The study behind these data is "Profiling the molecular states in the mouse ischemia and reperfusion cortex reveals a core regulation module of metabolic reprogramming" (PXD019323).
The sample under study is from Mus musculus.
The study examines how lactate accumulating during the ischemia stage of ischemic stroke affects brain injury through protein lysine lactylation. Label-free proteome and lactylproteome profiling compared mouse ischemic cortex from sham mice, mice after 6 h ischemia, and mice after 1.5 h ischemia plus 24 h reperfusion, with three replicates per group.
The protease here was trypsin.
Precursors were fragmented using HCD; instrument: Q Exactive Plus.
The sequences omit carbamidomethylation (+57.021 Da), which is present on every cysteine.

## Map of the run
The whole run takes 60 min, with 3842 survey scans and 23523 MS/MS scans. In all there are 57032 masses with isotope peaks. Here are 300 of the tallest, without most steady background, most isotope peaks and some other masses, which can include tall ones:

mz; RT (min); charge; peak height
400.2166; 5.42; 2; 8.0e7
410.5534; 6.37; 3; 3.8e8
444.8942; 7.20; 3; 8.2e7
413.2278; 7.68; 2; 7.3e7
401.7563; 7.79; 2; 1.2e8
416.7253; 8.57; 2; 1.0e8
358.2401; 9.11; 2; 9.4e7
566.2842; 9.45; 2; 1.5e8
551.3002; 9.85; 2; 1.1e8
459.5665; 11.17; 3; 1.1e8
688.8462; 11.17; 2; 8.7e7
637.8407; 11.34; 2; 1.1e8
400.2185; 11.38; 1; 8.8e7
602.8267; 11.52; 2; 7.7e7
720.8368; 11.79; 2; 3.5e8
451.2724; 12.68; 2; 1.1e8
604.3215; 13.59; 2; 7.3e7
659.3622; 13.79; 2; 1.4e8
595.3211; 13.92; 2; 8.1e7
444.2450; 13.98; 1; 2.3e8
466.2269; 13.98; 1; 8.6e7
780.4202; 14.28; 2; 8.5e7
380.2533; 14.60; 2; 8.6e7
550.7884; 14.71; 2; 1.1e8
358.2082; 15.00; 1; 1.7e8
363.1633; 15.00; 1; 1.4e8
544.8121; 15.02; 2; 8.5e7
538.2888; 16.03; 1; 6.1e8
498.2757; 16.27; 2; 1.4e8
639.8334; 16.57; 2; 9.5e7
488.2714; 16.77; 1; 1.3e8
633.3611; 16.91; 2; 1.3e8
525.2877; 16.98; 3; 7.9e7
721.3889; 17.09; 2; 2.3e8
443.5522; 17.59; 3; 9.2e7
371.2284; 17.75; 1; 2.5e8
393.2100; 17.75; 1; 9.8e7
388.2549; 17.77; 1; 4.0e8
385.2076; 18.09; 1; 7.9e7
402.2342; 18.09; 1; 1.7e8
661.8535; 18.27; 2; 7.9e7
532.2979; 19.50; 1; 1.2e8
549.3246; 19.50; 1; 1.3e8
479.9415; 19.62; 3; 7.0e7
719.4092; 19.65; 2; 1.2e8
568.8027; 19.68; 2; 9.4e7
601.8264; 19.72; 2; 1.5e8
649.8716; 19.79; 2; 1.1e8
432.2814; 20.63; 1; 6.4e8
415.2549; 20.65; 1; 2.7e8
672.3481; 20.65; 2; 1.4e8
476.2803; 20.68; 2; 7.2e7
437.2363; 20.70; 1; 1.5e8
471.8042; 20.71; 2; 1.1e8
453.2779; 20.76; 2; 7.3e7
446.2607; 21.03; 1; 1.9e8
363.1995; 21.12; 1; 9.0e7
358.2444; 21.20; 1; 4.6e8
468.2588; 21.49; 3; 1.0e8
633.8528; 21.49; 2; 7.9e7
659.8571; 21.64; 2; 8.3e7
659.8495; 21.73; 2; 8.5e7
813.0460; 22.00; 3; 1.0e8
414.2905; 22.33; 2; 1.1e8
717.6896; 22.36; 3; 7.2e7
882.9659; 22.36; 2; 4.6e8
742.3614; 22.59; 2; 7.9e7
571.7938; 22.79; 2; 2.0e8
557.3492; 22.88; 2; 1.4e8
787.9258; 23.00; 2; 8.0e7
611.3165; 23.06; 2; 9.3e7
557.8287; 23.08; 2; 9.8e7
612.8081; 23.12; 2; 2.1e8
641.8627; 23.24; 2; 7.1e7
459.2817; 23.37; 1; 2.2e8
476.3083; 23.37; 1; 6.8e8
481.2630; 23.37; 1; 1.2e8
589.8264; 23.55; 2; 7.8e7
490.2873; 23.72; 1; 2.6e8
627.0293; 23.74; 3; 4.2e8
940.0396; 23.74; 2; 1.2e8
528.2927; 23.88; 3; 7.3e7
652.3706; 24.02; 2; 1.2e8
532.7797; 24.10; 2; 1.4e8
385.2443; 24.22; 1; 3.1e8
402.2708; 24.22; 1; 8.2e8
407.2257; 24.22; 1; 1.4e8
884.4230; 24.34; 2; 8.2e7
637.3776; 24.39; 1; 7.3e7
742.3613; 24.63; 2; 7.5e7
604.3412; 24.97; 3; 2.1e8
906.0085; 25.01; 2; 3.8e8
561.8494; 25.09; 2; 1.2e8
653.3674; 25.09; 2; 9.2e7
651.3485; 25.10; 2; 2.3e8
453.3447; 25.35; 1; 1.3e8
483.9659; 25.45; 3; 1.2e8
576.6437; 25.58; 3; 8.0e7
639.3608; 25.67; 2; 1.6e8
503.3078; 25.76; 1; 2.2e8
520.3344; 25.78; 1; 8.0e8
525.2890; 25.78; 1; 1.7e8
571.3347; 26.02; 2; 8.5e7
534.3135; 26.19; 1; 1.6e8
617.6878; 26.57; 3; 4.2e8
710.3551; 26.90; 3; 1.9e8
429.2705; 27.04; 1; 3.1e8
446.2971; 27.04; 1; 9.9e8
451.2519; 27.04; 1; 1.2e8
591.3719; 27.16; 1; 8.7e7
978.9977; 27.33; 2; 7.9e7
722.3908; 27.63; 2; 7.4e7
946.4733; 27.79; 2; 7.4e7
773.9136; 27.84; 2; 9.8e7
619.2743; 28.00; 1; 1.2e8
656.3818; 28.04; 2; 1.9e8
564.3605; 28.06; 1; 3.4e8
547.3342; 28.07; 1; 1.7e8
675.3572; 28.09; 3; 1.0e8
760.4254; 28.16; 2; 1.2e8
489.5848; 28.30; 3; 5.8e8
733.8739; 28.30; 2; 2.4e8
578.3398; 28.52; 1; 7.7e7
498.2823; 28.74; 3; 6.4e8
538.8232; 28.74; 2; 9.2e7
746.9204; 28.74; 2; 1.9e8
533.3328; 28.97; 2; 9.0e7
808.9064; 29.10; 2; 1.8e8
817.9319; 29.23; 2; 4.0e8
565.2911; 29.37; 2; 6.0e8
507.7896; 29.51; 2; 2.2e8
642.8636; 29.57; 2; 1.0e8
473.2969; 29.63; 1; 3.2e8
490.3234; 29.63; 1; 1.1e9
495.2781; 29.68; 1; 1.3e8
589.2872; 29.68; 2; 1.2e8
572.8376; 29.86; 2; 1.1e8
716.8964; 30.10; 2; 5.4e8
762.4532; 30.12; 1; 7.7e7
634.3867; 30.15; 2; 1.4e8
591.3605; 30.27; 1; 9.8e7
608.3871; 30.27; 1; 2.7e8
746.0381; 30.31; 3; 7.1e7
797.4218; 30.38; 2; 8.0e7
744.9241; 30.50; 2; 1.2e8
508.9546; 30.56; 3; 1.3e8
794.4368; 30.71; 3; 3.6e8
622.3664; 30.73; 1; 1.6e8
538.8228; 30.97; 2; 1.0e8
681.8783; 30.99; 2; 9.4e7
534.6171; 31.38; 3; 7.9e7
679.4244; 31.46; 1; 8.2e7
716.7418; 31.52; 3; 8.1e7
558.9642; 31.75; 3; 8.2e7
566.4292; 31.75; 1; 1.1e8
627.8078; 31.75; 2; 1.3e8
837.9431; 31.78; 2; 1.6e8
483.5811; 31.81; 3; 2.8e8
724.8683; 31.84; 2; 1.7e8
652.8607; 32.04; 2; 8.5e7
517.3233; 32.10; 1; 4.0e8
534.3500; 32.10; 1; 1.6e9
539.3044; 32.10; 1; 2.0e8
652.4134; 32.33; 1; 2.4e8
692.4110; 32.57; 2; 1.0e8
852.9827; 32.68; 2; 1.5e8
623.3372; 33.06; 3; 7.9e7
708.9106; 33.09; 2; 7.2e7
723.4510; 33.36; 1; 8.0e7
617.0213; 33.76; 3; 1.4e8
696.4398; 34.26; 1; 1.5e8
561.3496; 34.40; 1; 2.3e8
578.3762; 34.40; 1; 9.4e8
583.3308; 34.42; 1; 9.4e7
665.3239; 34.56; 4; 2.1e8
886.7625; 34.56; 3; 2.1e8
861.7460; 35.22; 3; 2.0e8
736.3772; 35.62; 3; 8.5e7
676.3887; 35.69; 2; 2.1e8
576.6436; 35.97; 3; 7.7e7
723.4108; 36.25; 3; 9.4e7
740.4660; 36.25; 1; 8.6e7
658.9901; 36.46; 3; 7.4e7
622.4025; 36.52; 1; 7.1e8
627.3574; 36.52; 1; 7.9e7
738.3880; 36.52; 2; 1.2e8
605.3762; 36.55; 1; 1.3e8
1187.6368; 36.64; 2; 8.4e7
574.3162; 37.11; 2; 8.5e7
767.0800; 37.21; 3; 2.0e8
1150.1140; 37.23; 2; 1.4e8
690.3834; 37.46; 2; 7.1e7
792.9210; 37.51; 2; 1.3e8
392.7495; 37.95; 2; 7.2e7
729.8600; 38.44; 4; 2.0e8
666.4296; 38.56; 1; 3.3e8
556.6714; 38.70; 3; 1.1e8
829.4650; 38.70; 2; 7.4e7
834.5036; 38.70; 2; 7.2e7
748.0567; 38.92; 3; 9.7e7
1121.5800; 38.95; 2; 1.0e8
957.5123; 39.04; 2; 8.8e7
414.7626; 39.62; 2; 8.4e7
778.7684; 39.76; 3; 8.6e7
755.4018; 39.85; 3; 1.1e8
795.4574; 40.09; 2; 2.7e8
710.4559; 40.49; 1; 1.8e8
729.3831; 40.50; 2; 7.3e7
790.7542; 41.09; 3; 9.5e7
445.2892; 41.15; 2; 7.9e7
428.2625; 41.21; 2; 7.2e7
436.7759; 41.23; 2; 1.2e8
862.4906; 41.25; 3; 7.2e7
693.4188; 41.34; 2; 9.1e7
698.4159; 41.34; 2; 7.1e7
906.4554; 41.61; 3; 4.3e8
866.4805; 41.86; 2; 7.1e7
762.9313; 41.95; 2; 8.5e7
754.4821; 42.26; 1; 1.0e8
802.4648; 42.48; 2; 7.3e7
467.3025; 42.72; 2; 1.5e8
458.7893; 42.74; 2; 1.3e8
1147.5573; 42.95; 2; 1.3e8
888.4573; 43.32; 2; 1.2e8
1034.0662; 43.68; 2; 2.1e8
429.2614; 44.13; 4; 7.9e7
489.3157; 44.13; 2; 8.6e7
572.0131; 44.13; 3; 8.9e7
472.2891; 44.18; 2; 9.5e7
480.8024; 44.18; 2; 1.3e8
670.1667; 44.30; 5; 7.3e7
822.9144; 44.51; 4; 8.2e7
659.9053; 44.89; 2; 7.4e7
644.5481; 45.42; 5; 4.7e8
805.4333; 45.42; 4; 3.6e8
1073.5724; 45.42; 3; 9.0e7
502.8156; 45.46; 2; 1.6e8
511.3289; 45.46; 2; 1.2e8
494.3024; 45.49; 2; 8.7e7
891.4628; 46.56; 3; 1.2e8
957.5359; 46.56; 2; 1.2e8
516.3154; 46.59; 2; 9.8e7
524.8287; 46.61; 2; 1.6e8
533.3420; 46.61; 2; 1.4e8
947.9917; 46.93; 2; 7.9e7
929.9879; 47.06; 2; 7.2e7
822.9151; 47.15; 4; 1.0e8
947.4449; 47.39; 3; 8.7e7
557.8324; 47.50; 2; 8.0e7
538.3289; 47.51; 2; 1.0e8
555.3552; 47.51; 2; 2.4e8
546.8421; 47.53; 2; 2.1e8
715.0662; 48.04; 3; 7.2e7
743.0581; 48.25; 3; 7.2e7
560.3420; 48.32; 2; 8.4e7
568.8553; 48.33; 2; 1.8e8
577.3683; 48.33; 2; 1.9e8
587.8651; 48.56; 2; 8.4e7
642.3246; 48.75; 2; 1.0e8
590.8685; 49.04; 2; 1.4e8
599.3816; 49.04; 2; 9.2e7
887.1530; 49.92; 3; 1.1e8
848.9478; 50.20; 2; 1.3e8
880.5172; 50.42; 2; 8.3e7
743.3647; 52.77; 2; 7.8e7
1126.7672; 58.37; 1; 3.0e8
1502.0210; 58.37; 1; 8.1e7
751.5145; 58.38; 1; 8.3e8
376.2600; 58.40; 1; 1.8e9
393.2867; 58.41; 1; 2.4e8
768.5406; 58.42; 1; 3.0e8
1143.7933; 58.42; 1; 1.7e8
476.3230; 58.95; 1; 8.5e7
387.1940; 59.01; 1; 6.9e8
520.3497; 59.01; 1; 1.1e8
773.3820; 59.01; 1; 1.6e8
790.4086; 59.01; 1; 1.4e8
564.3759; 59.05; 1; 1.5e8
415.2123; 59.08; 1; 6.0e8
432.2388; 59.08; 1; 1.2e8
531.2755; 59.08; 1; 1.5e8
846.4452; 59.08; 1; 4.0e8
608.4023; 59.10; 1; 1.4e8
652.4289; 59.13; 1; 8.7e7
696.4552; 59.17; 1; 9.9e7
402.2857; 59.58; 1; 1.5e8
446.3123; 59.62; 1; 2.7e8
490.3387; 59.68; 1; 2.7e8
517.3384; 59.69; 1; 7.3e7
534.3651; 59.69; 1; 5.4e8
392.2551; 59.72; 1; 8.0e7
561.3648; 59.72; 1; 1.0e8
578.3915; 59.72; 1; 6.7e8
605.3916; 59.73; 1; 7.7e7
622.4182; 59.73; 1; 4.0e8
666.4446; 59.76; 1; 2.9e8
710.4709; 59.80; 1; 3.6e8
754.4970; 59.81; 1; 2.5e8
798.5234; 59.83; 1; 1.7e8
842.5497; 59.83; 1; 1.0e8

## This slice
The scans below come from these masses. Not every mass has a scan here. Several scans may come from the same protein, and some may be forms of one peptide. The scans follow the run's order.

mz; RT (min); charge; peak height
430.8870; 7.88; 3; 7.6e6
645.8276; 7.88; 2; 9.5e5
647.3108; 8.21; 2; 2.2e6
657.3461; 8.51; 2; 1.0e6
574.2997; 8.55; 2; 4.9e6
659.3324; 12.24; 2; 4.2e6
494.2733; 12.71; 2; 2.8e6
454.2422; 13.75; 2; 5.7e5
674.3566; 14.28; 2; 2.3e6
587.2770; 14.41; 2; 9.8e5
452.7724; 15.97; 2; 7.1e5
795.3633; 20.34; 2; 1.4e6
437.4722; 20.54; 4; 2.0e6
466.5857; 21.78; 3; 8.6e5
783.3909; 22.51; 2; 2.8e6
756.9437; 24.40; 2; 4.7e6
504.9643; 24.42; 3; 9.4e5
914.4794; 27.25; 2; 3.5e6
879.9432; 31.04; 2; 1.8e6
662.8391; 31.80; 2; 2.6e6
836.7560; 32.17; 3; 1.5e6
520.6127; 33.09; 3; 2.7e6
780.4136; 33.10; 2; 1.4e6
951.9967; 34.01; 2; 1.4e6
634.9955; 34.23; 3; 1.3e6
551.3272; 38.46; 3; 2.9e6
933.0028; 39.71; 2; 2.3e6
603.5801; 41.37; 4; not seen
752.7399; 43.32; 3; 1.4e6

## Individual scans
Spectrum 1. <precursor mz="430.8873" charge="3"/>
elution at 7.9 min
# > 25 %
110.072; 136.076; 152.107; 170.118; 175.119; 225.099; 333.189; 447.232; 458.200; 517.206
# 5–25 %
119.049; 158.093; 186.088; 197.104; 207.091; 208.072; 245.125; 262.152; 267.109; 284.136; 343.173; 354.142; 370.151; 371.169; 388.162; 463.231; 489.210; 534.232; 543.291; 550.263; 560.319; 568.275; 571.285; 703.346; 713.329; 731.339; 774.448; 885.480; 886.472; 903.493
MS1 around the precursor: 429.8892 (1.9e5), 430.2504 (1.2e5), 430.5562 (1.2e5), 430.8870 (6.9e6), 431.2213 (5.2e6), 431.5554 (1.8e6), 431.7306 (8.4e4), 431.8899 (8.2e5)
Likeliest peptide: YSHEK(hib)LNASR
Confidence: probable, 90%
Fragment matches:
110.07 → imm H
136.08 → imm Y
158.09 → y1-NH3
175.12 → y1
186.09 → internal NA
197.10 → internal SH-CO
225.10 → internal SH
245.13 → y2-NH3
262.15 → y2
267.11 → internal HE
333.19 → y3
354.14 → internal SHE
370.15 → b3-H2O
388.16 → b3
447.23 → y4
489.21 → a4
517.21 → b4
543.29 → y5-NH3
550.26 → b9-NH3++
560.32 → y5
568.28 → internal SHEK(hib)
703.35 → a5
713.33 → b5-H2O
731.34 → b5
774.45 → y6
885.48 → y7-H2O
886.47 → y7-NH3
903.49 → y7

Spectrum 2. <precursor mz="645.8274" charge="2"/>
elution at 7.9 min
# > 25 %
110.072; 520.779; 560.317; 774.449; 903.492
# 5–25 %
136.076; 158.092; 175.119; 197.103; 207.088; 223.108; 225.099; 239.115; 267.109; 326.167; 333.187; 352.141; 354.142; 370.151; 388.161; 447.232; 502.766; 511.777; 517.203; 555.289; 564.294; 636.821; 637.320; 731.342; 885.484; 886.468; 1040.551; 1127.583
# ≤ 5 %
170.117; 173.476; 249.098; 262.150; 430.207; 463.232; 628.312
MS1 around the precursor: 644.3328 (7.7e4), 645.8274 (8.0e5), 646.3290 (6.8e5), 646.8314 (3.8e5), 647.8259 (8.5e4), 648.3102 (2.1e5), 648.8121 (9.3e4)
The same neutral mass as scan 1, in a different charge state and at about the same time. Shared peaks include scan 1's b5, y1, y2, y3, y4, y5, y6 and y7.
Likeliest peptide: YSHEK(hib)LNASR
Confidence: probable, 90%
Fragment matches:
110.07 → imm H
136.08 → imm Y
158.09 → y1-NH3
175.12 → y1
197.10 → internal SH-CO
207.09 → internal SH-H2O
223.11 → a2
225.10 → internal SH
239.12 → internal HE-CO
249.10 → internal HE-H2O
262.15 → y2
267.11 → internal HE
333.19 → y3
354.14 → internal SHE
370.15 → b3-H2O
388.16 → b3
430.21 → y4-NH3
447.23 → y4
511.78 → y8-H2O++
517.20 → b4
520.78 → y8++
555.29 → y9-H2O++
560.32 → y5
564.29 → y9++
636.82 → precursor-H2O++
637.32 → precursor-NH3++
731.34 → b5
774.45 → y6
885.48 → y7-H2O
886.47 → y7-NH3
903.49 → y7
1040.55 → y8
1127.58 → y9

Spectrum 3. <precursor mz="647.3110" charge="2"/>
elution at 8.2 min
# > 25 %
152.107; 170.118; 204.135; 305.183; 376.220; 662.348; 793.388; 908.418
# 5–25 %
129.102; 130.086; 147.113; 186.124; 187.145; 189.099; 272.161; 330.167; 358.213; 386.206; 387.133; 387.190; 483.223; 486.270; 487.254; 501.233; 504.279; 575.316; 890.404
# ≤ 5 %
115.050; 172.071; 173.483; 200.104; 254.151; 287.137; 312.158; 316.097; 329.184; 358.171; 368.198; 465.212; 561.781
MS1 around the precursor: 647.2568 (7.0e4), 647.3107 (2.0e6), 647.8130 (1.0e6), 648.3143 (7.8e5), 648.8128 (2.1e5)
Likeliest peptide: GGGK(hib)DMSAQATGK
Confidence: probable, 90%
Fragment matches:
115.05 → b2
129.10 → y1-H2O
130.09 → y1-NH3
147.11 → y1
172.07 → b3
186.12 → y2-H2O
200.10 → internal AQ
204.14 → y2
272.16 → internal GK(hib)
287.14 → internal SAQ
305.18 → y3
329.18 → internal GGK(hib)
330.17 → internal K(hib)D
358.17 → internal SAQA
358.21 → y4-H2O
368.20 → b4-H2O
376.22 → y4
386.21 → b4
387.19 → internal GK(hib)D
483.22 → b5-H2O
486.27 → y5-H2O
487.25 → y5-NH3
501.23 → b5
504.28 → y5
561.78 → y10++
575.32 → y6
662.35 → y7
793.39 → y8
890.40 → y9-H2O
908.42 → y9

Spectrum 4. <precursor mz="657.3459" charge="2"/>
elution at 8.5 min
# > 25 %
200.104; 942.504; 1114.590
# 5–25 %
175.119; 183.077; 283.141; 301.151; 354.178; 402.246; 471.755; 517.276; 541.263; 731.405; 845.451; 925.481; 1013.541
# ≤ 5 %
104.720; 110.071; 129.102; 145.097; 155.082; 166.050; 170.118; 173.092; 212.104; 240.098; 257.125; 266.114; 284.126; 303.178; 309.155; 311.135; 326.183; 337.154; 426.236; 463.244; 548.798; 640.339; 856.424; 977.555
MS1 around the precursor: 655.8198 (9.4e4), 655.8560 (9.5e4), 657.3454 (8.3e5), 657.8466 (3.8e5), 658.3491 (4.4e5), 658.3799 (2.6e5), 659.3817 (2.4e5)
Likeliest peptide: AQTAPNK(hib)DVQR
Confidence: probable, 90%
Fragment matches:
145.10 → internal TA-CO
155.08 → internal TA-H2O
173.09 → internal TA
175.12 → y1
183.08 → b2-NH3
200.10 → b2
212.10 → internal PN
283.14 → b3-H2O
284.13 → b3-NH3
301.15 → b3
303.18 → y2
354.18 → b4-H2O
402.25 → y3
426.24 → internal PNK(hib)
463.24 → y7-NH3++
471.76 → y7++
517.28 → y4
541.26 → internal PNK(hib)D
548.80 → y9-H2O++
731.41 → y5
845.45 → y6
925.48 → y7-NH3
942.50 → y7
1013.54 → y8
1114.59 → y9

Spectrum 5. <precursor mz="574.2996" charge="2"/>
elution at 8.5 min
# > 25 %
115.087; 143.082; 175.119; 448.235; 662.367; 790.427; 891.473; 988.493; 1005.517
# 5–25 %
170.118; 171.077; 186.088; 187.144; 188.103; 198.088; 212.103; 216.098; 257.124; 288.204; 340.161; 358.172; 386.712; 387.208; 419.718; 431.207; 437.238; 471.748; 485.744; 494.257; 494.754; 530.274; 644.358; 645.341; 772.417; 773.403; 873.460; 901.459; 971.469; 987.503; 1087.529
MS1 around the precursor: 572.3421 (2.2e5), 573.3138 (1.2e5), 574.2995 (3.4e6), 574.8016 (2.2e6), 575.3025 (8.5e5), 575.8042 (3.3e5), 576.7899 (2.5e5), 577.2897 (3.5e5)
Likeliest peptide: AANTQK(hib)CIR
Confidence: probable, 90%
Fragment matches:
115.09 → a2
143.08 → b2
175.12 → y1
186.09 → internal AN
188.10 → internal NT-CO
198.09 → internal NT-H2O
216.10 → internal NT
257.12 → b3
288.20 → y2
340.16 → b4-H2O
358.17 → b4
431.21 → y3-NH3
437.24 → y6-H2O++
448.24 → y3
494.26 → y7-H2O++
494.75 → y7-NH3++
644.36 → y4-H2O
645.34 → y4-NH3
662.37 → y4
773.40 → y5-NH3
790.43 → y5
873.46 → y6-H2O
891.47 → y6
987.50 → y7-H2O
988.49 → y7-NH3
1005.52 → y7

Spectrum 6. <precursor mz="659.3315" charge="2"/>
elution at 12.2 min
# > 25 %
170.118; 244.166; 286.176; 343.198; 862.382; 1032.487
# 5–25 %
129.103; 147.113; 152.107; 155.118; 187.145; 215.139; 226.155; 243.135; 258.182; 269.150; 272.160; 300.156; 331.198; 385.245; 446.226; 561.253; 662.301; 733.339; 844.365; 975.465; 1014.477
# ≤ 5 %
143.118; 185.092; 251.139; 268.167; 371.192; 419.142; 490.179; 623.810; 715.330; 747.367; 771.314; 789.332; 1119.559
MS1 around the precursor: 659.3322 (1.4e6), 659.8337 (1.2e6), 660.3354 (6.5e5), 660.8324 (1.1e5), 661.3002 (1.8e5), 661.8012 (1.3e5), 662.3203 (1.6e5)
Likeliest peptide: AK(hib)GLEATDDSPK
Confidence: probable, 90%
Fragment matches:
129.10 → y1-H2O
147.11 → y1
185.09 → internal SP
215.14 → internal LE-CO
226.16 → y2-H2O
243.14 → internal LE
244.17 → y2
258.18 → a2
268.17 → b2-H2O
269.15 → b2-NH3
272.16 → internal K(hib)G
286.18 → b2
300.16 → internal GLE
331.20 → y3
343.20 → b3
371.19 → internal GLEA
385.25 → internal K(hib)GL
419.14 → internal TDDS
446.23 → y4
561.25 → y5
623.81 → y11++
662.30 → y6
715.33 → y7-H2O
733.34 → y7
844.37 → y8-H2O
862.38 → y8
975.47 → y9
1014.48 → y10-H2O
1032.49 → y10

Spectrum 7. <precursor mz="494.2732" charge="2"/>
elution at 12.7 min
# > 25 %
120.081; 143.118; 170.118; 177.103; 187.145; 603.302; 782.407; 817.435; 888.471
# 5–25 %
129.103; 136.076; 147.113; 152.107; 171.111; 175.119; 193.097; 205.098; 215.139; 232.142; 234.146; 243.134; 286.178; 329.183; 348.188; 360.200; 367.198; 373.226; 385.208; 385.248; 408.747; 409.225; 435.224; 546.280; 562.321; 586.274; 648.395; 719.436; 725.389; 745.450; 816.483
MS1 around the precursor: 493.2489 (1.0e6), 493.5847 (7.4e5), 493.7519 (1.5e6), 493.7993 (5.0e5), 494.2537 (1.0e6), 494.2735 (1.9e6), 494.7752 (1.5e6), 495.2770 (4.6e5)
Likeliest peptide: VAK(hib)GWQGR
Confidence: probable, 90%
Fragment matches:
143.12 → a2
171.11 → b2
175.12 → y1
232.14 → y2
360.20 → y3
385.25 → b3
409.23 → y6++
546.28 → y4
586.27 → y5-NH3
603.30 → y5
817.44 → y6
888.47 → y7

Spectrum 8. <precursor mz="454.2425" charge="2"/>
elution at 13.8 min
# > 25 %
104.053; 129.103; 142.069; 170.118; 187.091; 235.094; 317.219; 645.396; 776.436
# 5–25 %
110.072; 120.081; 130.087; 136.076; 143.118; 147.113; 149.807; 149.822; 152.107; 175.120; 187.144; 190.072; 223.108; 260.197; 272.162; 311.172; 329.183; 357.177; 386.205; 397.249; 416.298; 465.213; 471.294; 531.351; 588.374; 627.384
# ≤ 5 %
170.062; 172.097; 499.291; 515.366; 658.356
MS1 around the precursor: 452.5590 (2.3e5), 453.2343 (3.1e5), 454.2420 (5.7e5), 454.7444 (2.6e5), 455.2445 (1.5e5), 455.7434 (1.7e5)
Likeliest peptide: MMGGK(hib)GLK
Confidence: probable, 90%
Fragment matches:
104.05 → imm M
129.10 → y1-H2O
130.09 → y1-NH3
147.11 → y1
235.09 → a2
260.20 → y2
272.16 → internal GK(hib)
317.22 → y3
329.18 → internal GGK(hib)
386.21 → internal GGK(hib)G
531.35 → y4
588.37 → y5
645.40 → y6
776.44 → y7

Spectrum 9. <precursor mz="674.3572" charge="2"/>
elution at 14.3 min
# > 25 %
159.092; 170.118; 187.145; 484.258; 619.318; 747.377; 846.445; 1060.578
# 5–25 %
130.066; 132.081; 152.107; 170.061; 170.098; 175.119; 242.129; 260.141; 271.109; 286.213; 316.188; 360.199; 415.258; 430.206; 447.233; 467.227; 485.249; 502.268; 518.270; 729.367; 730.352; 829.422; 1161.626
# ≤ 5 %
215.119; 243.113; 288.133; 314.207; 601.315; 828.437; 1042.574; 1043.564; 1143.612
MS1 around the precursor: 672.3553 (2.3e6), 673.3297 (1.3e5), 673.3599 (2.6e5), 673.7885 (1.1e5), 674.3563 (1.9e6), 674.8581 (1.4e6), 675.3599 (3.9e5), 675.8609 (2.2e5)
Likeliest peptide: WTK(hib)VQTASGQR
Confidence: probable, 90%
Fragment matches:
159.09 → imm W
175.12 → y1
260.14 → a2
286.21 → internal K(hib)V-CO
288.13 → b2
314.21 → internal K(hib)V
316.19 → internal TK(hib)
360.20 → y3
415.26 → internal TK(hib)V
430.21 → y4-NH3
447.23 → y4
484.26 → b3-H2O
502.27 → b3
518.27 → y5
619.32 → y6
729.37 → y7-H2O
730.35 → y7-NH3
747.38 → y7
828.44 → y8-H2O
829.42 → y8-NH3
846.45 → y8
1042.57 → y9-H2O
1060.58 → y9
1143.61 → y10-H2O
1161.63 → y10

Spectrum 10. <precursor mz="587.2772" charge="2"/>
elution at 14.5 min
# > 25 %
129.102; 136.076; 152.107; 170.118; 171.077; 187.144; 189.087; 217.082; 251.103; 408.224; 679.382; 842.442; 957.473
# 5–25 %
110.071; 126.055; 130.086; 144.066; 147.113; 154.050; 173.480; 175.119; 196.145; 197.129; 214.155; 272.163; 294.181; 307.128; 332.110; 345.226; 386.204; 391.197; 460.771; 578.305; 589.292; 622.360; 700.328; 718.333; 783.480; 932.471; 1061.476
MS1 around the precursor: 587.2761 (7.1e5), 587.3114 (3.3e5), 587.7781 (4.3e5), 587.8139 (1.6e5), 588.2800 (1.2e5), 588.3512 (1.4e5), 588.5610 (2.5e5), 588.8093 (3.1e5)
Likeliest peptide: SEDYGK(hib)NFK
Confidence: probable, 90%
Fragment matches:
129.10 → y1-H2O
130.09 → y1-NH3
136.08 → imm Y
147.11 → y1
189.09 → a2
217.08 → b2
272.16 → internal GK(hib)
294.18 → y2
332.11 → b3
386.20 → internal GK(hib)N
391.20 → y3-NH3
408.22 → y3
622.36 → y4
679.38 → y5
842.44 → y6
957.47 → y7

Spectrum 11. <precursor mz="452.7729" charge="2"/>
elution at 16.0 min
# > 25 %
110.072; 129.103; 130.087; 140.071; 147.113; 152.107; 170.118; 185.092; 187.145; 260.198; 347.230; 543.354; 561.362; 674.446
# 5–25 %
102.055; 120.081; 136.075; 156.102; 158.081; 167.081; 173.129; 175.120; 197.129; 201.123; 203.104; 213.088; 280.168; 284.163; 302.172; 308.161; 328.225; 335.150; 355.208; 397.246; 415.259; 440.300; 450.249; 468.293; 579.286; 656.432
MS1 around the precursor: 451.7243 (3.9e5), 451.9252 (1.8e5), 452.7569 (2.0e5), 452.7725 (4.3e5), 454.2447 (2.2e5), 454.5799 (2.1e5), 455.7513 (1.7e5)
Likeliest peptide: ETLK(hib)SLK
Confidence: probable, 90%
Fragment matches:
102.06 → a1
129.10 → y1-H2O
130.09 → y1-NH3
147.11 → y1
203.10 → a2
213.09 → b2-H2O
260.20 → y2
347.23 → y3
397.25 → internal LK(hib)S-H2O
415.26 → internal LK(hib)S
543.35 → y4-H2O
561.36 → y4
656.43 → y5-H2O
674.45 → y5

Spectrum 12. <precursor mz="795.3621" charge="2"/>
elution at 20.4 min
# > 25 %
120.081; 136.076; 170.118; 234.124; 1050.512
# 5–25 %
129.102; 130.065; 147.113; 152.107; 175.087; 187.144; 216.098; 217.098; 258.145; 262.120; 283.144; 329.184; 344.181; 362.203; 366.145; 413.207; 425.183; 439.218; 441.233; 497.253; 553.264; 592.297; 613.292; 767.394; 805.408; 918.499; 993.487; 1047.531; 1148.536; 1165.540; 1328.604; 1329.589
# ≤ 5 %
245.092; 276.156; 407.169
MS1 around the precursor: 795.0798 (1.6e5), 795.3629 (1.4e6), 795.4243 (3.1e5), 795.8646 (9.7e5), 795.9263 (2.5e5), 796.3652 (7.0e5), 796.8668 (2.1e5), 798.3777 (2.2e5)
Likeliest peptide: NFYDGPEK(hib)NYEK
Confidence: probable, 90%
Fragment matches:
120.08 → imm F
129.10 → y1-H2O
136.08 → imm Y
147.11 → y1
234.12 → a2
245.09 → b2-NH3
258.15 → y2-H2O
262.12 → b2
276.16 → y2
329.18 → internal K(hib)N
344.18 → internal EK(hib)
407.17 → b3-H2O
425.18 → b3
439.22 → y3
441.23 → internal PEK(hib)
497.25 → y7++
553.26 → y4
767.39 → y5
993.49 → y7
1050.51 → y8
1165.54 → y9
1328.60 → y10

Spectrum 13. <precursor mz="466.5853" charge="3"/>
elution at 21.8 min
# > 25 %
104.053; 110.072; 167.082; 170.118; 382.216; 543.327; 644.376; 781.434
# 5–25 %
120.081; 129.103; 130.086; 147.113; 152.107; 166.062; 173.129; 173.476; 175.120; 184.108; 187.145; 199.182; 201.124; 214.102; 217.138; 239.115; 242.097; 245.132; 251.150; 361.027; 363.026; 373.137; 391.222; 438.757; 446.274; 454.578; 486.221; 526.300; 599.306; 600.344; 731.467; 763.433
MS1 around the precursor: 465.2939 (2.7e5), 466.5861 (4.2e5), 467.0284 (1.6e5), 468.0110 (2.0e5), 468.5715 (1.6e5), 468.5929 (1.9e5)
Likeliest peptide: QMMLIHTPK(hib)GR
Confidence: probable, 90%
Fragment matches:
104.05 → imm M
110.07 → imm H
175.12 → y1
217.14 → internal ML-CO
239.12 → internal HT
242.10 → b2-H2O
245.13 → internal ML
251.15 → internal IH
373.14 → b3-H2O
382.22 → y6-H2O++
391.22 → y6++
438.76 → y7-H2O++
446.27 → y3
486.22 → b4-H2O
526.30 → y4-NH3
543.33 → y4
599.31 → b5-H2O
644.38 → y5
781.43 → y6

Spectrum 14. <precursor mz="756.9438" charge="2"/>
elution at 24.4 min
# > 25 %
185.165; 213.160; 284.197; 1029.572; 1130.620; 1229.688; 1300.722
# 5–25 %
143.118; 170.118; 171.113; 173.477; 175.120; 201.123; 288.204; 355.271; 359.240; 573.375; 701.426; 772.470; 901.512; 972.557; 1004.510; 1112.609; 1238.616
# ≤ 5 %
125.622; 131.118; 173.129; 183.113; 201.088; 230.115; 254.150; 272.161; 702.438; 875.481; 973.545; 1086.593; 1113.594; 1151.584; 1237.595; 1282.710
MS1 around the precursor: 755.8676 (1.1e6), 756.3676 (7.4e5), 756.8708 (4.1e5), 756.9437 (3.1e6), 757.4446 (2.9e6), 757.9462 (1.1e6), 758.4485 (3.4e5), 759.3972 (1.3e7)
Likeliest peptide: IVAVTGAEAQK(hib)ALR
Confidence: probable, 90%
Fragment matches:
143.12 → internal VA-CO
171.11 → internal VA
173.13 → internal VT-CO
175.12 → y1
183.11 → internal VT-H2O
185.17 → a2
201.09 → internal AE
201.12 → internal VT
213.16 → b2
230.12 → internal TGA
254.15 → internal AVT-H2O
272.16 → internal AVT
284.20 → b3
288.20 → y2
359.24 → y3
573.38 → y4
701.43 → y5
772.47 → y6
901.51 → y7
972.56 → y8
1029.57 → y9
1112.61 → y10-H2O
1113.59 → y10-NH3
1130.62 → y10
1229.69 → y11
1282.71 → y12-H2O
1300.72 → y12

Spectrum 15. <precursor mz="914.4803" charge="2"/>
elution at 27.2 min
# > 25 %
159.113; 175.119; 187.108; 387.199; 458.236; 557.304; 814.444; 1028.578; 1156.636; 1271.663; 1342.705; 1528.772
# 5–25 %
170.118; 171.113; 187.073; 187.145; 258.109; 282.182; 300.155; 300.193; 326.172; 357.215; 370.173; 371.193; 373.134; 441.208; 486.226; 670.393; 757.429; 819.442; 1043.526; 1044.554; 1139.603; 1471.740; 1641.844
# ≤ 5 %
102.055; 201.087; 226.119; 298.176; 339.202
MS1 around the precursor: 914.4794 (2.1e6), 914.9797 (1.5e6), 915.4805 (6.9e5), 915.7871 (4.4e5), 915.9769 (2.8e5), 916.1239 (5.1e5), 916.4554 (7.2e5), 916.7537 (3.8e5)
Likeliest peptide: SVLGEADQK(hib)GSLVAPDR
Confidence: probable, 90%
Fragment matches:
102.06 → imm E
159.11 → a2
171.11 → internal LG
175.12 → y1
187.07 → internal GE
187.11 → b2
201.09 → internal EA
258.11 → internal GEA
282.18 → b3-H2O
300.16 → internal LGE
300.19 → b3
339.20 → b4-H2O
357.22 → b4
370.17 → y3-NH3
371.19 → internal LGEA
373.13 → internal GEAD
387.20 → y3
441.21 → y4-NH3
458.24 → y4
557.30 → y5
670.39 → y6
757.43 → y7
814.44 → y8
1028.58 → y9
1139.60 → y10-NH3
1156.64 → y10
1271.66 → b12
1342.71 → y12
1471.74 → y13
1528.77 → y14
1641.84 → y15

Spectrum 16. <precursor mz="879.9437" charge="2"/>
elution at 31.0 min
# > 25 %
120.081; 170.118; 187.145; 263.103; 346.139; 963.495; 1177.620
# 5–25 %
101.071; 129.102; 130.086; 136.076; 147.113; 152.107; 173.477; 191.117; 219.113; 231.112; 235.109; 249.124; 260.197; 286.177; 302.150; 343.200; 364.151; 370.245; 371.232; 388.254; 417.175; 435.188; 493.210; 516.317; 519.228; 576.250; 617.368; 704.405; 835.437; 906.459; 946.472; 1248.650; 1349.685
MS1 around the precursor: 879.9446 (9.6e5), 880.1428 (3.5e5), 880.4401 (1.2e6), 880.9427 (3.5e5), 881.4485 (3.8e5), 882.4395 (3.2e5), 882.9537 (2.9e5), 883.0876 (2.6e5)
Likeliest peptide: FDFTAK(hib)GAMSTQQIK
Confidence: probable, 90%
Fragment matches:
101.07 → imm Q
120.08 → imm F
129.10 → y1-H2O
130.09 → y1-NH3
147.11 → y1
231.11 → internal FT-H2O
235.11 → a2
249.12 → internal FT
260.20 → y2
263.10 → b2
286.18 → internal AK(hib)
343.20 → internal AK(hib)G
346.14 → internal DFT-H2O
364.15 → internal DFT
370.25 → y3-H2O
371.23 → y3-NH3
388.25 → y3
435.19 → internal DFTA
493.21 → b4-H2O
516.32 → y4
617.37 → y5
704.41 → y6
835.44 → y7
906.46 → y8
946.47 → y9-NH3
963.50 → y9
1177.62 → y10
1248.65 → y11
1349.69 → y12

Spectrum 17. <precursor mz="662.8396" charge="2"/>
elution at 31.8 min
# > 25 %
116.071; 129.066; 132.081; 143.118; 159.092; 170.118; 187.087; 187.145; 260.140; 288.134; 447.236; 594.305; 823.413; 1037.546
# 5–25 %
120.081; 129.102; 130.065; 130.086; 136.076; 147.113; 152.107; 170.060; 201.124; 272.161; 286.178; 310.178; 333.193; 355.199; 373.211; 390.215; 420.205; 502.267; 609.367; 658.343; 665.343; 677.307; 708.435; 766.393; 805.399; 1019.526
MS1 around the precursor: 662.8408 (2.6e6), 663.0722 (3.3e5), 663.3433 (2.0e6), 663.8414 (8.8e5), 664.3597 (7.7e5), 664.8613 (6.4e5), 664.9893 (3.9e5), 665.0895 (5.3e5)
Likeliest peptide: TWK(hib)GTAFGGWK
Confidence: probable, 90%
Fragment matches:
120.08 → imm F
129.10 → y1-H2O
130.09 → y1-NH3
147.11 → y1
159.09 → imm W
260.14 → a2
272.16 → internal K(hib)G
288.13 → b2
333.19 → y2
355.20 → internal K(hib)GT-H2O
373.21 → internal K(hib)GT
390.22 → y3
447.24 → y4
502.27 → b3
594.31 → y5
665.34 → y6
766.39 → y7
805.40 → y8-H2O
823.41 → y8
1019.53 → y9-H2O
1037.55 → y9

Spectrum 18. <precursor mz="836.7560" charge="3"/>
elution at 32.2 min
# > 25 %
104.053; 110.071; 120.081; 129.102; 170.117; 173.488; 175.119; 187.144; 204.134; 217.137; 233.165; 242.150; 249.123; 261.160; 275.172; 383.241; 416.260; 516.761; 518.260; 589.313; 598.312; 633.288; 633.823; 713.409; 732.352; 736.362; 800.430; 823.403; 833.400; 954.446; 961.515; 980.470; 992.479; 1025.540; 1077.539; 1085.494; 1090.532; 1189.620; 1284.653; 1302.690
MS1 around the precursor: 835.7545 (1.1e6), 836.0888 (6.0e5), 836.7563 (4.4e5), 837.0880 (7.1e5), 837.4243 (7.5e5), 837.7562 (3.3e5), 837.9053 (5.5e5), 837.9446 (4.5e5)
Likeliest peptide: LFK(hib)THSPQTSAMLFTVDNEAGK
Confidence: probable, 90%
Fragment matches:
104.05 → imm M
110.07 → imm H
120.08 → imm F
129.10 → y1-H2O
204.13 → y2
233.17 → a2
249.12 → internal FT
261.16 → b2
275.17 → y3
518.26 → y5
598.31 → b10-H2O++
633.29 → y6
633.82 → b11-H2O++
732.35 → y7
800.43 → b6
833.40 → y8
980.47 → y9
1025.54 → b8
1284.65 → b11

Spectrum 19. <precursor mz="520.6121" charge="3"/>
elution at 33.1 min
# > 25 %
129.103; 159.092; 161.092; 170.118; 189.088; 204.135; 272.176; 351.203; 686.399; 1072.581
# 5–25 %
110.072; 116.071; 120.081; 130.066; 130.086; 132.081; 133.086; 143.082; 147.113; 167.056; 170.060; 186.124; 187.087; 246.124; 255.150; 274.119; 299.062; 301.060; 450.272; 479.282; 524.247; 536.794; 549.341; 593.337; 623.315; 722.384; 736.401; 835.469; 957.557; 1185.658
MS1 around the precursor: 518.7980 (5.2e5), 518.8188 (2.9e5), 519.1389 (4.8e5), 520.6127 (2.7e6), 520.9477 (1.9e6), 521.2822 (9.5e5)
Likeliest peptide: TSWLDGK(hib)HVVFGK
Confidence: probable, 90%
Fragment matches:
110.07 → imm H
120.08 → imm F
129.10 → y1-H2O
130.09 → y1-NH3
147.11 → y1
159.09 → imm W
161.09 → a2
186.12 → y2-H2O
189.09 → b2
204.14 → y2
246.12 → internal SW-CO
274.12 → internal SW
351.20 → y3
450.27 → y4
479.28 → y8++
524.25 → internal DGK(hib)H
536.79 → y9++
549.34 → y5
593.34 → y10++
686.40 → y6
957.56 → y8
1072.58 → y9
1185.66 → y10

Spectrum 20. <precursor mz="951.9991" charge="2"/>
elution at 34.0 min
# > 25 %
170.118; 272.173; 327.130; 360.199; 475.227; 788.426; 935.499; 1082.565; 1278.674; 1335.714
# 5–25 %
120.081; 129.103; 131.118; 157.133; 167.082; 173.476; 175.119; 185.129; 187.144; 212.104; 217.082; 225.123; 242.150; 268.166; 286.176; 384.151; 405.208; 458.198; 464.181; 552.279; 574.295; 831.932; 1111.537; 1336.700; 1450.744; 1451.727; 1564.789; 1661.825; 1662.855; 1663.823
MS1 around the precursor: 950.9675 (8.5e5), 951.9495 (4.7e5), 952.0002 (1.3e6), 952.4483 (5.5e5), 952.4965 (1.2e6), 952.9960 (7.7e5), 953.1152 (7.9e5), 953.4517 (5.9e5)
Likeliest peptide: IQPNDGPVFFK(hib)VDGQR
Confidence: probable, 90%
Fragment matches:
120.08 → imm F
175.12 → y1
212.10 → internal PN
225.12 → b2-NH3
242.15 → b2
327.13 → internal PND
360.20 → y3
384.15 → internal PNDG
458.20 → y4-NH3
475.23 → y4
574.30 → y5
788.43 → y6
935.50 → y7
1082.57 → y8
1278.67 → y10
1335.71 → y11
1450.74 → y12
1564.79 → y13
1661.83 → y14

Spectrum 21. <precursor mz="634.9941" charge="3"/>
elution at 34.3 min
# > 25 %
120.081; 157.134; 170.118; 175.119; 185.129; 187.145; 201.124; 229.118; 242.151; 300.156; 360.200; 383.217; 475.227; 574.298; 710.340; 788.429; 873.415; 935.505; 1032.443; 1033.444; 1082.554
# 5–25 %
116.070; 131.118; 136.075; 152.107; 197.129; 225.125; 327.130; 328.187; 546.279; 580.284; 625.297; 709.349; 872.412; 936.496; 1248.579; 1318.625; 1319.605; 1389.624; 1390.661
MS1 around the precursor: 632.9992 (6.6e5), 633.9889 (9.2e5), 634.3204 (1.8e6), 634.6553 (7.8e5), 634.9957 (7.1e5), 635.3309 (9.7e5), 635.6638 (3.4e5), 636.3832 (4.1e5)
The same neutral mass as scan 20, at another charge and at about the same time. Recurring here: scan 20's b2, y1, y3, y4, y5, y6 and y7.
Likeliest peptide: IQPNDGPVFFK(hib)VDGQR
Confidence: probable, 90%
Fragment matches:
120.08 → imm F
175.12 → y1
225.13 → b2-NH3
242.15 → b2
327.13 → internal PND
360.20 → y3
475.23 → y4
574.30 → y5
625.30 → b6
788.43 → y6
935.51 → y7

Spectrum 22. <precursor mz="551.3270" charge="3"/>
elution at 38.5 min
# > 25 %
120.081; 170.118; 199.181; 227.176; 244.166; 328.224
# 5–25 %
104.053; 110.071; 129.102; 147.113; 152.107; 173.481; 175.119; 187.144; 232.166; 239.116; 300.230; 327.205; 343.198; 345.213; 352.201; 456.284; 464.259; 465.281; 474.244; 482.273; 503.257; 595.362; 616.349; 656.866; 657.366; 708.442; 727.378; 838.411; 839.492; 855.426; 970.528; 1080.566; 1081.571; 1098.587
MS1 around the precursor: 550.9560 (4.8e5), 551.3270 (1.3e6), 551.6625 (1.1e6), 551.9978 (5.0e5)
Likeliest peptide: LIIK(hib)QMMLIHTPK
Confidence: probable, 90%
Fragment matches:
104.05 → imm M
110.07 → imm H
129.10 → y1-H2O
147.11 → y1
199.18 → a2
227.18 → b2
239.12 → internal HT
244.17 → y2
300.23 → internal IK(hib)-CO
327.21 → y3-H2O
328.22 → internal IK(hib)
343.20 → internal K(hib)Q
345.21 → y3
352.20 → internal IHT
456.28 → internal IK(hib)Q
464.26 → y4-H2O
465.28 → internal LIHT
482.27 → y4
595.36 → y5
656.87 → y10++
657.37 → y10++ M+1
708.44 → y6
839.49 → y7
970.53 → y8
1080.57 → y9-H2O
1081.57 → y9-NH3
1098.59 → y9

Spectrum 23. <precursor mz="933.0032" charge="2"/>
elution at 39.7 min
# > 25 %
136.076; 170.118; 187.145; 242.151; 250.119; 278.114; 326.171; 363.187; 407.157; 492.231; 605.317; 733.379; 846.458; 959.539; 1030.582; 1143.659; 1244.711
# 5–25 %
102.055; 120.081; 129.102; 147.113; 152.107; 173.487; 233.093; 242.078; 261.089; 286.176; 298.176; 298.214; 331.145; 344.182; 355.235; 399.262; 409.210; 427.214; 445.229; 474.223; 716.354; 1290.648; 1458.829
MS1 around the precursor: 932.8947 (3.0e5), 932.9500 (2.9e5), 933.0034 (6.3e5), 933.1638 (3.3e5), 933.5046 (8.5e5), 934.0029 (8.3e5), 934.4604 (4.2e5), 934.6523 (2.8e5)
Likeliest peptide: NYEK(hib)TLAILQIESEK
Confidence: probable, 90%
Fragment matches:
102.06 → imm E
129.10 → y1-H2O
136.08 → imm Y
147.11 → y1
242.15 → internal LQ
250.12 → a2
261.09 → b2-NH3
278.11 → b2
286.18 → internal TLA
298.21 → internal LAI
326.17 → internal EK(hib)-H2O
344.18 → internal EK(hib)
355.24 → internal ILQ
363.19 → y3
399.26 → internal TLAI
407.16 → b3
445.23 → internal EK(hib)T
474.22 → y4-H2O
492.23 → y4
605.32 → y5
716.35 → y6-NH3
733.38 → y6
846.46 → y7
959.54 → y8
1030.58 → y9
1143.66 → y10
1244.71 → y11
1458.83 → y12

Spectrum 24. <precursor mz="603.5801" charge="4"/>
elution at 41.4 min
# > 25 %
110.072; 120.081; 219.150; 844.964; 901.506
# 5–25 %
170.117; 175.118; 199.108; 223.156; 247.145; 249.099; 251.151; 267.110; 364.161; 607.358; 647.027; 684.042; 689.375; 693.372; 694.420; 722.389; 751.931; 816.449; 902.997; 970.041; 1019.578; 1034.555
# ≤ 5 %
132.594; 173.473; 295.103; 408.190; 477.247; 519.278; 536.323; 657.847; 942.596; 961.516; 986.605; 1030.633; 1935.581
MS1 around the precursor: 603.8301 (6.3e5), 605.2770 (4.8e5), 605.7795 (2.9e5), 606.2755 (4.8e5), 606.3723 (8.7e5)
Likeliest peptide: VFPEHIGEDVLRPAMLAK(hib)FR
Confidence: probable, 85%
Fragment matches:
110.07 → imm H
120.08 → imm F
175.12 → y1
219.15 → a2
223.16 → internal HI-CO
247.15 → b2
249.10 → internal EH-H2O
251.15 → internal HI
267.11 → internal EH
364.16 → internal PEH
477.25 → internal PEHI
536.32 → y3
607.36 → y4
647.03 → y16+++
694.42 → y11++
722.39 → y18+++
751.93 → y12++
816.45 → y13++
844.96 → y14++
901.51 → y15++
961.52 → y16-NH3++
970.04 → y16++
1019.58 → y8
1034.56 → y17++

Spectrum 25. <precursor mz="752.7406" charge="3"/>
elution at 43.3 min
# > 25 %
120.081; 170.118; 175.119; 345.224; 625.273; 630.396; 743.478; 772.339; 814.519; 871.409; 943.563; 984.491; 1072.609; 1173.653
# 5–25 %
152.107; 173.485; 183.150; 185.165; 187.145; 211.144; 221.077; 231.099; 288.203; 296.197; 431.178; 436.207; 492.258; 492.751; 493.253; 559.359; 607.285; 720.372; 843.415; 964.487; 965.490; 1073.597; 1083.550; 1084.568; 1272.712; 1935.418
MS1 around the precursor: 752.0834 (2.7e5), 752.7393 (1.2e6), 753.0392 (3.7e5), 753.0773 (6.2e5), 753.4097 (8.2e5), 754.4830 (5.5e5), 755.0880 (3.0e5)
Likeliest peptide: NSSHAGAFVIVTEEAIAK(hib)GIR
Confidence: probable, 90%
Fragment matches:
120.08 → imm F
175.12 → y1
231.10 → internal TE
288.20 → y2
345.22 → y3
431.18 → internal TEEA
436.21 → b9++
492.75 → b10++
559.36 → y4
625.27 → b7
630.40 → y5
743.48 → y6
772.34 → b8
814.52 → y7
843.42 → a9
871.41 → b9
943.56 → y8
984.49 → b10
1072.61 → y9
1083.55 → b11
1173.65 → y10
1272.71 → y11

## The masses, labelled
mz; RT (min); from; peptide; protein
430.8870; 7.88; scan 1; YSHEK(hib)LNASR; Aars1
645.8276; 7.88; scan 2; YSHEK(hib)LNASR; Aars1
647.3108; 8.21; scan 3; GGGK(hib)DMSAQATGK; Aars1
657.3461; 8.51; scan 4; AQTAPNK(hib)DVQR; Aars1
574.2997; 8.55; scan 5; AANTQK(hib)CIR; Aars1
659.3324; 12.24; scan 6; AK(hib)GLEATDDSPK; Aars1
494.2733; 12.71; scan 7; VAK(hib)GWQGR; Ncan
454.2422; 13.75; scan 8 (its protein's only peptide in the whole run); MMGGK(hib)GLK; Gldc (rests on one peptide)
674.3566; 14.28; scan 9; WTK(hib)VQTASGQR; Ncan
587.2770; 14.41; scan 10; SEDYGK(hib)NFK; Sort1
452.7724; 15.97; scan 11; ETLK(hib)SLK; Aars1 (or a close relative)
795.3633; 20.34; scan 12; NFYDGPEK(hib)NYEK; Ndufb5
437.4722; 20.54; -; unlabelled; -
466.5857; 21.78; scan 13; QMMLIHTPK(hib)GR; Mtatp6
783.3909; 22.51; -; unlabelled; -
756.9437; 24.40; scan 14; IVAVTGAEAQK(hib)ALR; Aars1
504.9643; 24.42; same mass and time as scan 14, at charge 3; IVAVTGAEAQK(hib)ALR; Aars1
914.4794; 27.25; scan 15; SVLGEADQK(hib)GSLVAPDR; Aars1
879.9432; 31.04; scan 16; FDFTAK(hib)GAMSTQQIK; Aars1
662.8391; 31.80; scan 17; TWK(hib)GTAFGGWK; Adh5
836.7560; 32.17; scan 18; LFK(hib)THSPQTSAMLFTVDNEAGK; Aars1
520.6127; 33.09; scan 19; TSWLDGK(hib)HVVFGK; Ppib
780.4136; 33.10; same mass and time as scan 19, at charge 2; TSWLDGK(hib)HVVFGK; Ppib
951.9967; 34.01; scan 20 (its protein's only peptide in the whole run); IQPNDGPVFFK(hib)VDGQR; Cnrip1 (rests on one peptide)
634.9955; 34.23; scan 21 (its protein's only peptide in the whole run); IQPNDGPVFFK(hib)VDGQR; Cnrip1 (rests on one peptide)
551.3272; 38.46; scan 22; LIIK(hib)QMMLIHTPK; Mtatp6
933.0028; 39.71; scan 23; NYEK(hib)TLAILQIESEK; Ndufb5
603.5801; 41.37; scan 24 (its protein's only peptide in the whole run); VFPEHIGEDVLRPAMLAK(hib)FR; Kifbp (rests on one peptide)
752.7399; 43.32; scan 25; NSSHAGAFVIVTEEAIAK(hib)GIR; Aars1

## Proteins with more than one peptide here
- Scans 1, 2, 3, 4, 5, 6, 11, 14, 15, 16, 18 and 25: 11 peptides of Alanine--tRNA ligase, cytoplasmic (Aars1, Q8BGQ7). These scans cover residues 69-77, 334-343, 475-486, 617-633, 636-650, 730-750, 752-765, 783-793, 817-823, 877-898 and 931-943 of its 968 residues. 1 of the peptides could also come from a close relative.
- Scans 7 and 9: 2 peptides of Neurocan core protein (Ncan, P55066). These scans cover residues 77-87 and 102-109 of its 1268 residues.
- Scans 12 and 23: 2 peptides of NADH dehydrogenase [ubiquinone] 1 beta subcomplex subunit 5, mitochondrial (Ndufb5, Q9CQH3). These scans cover residues 124-146 of its 189 residues.
- Scans 13 and 22: 2 peptides of ATP synthase F(0) complex subunit a (Mtatp6, P00848). These scans cover residues 52-66 of its 226 residues.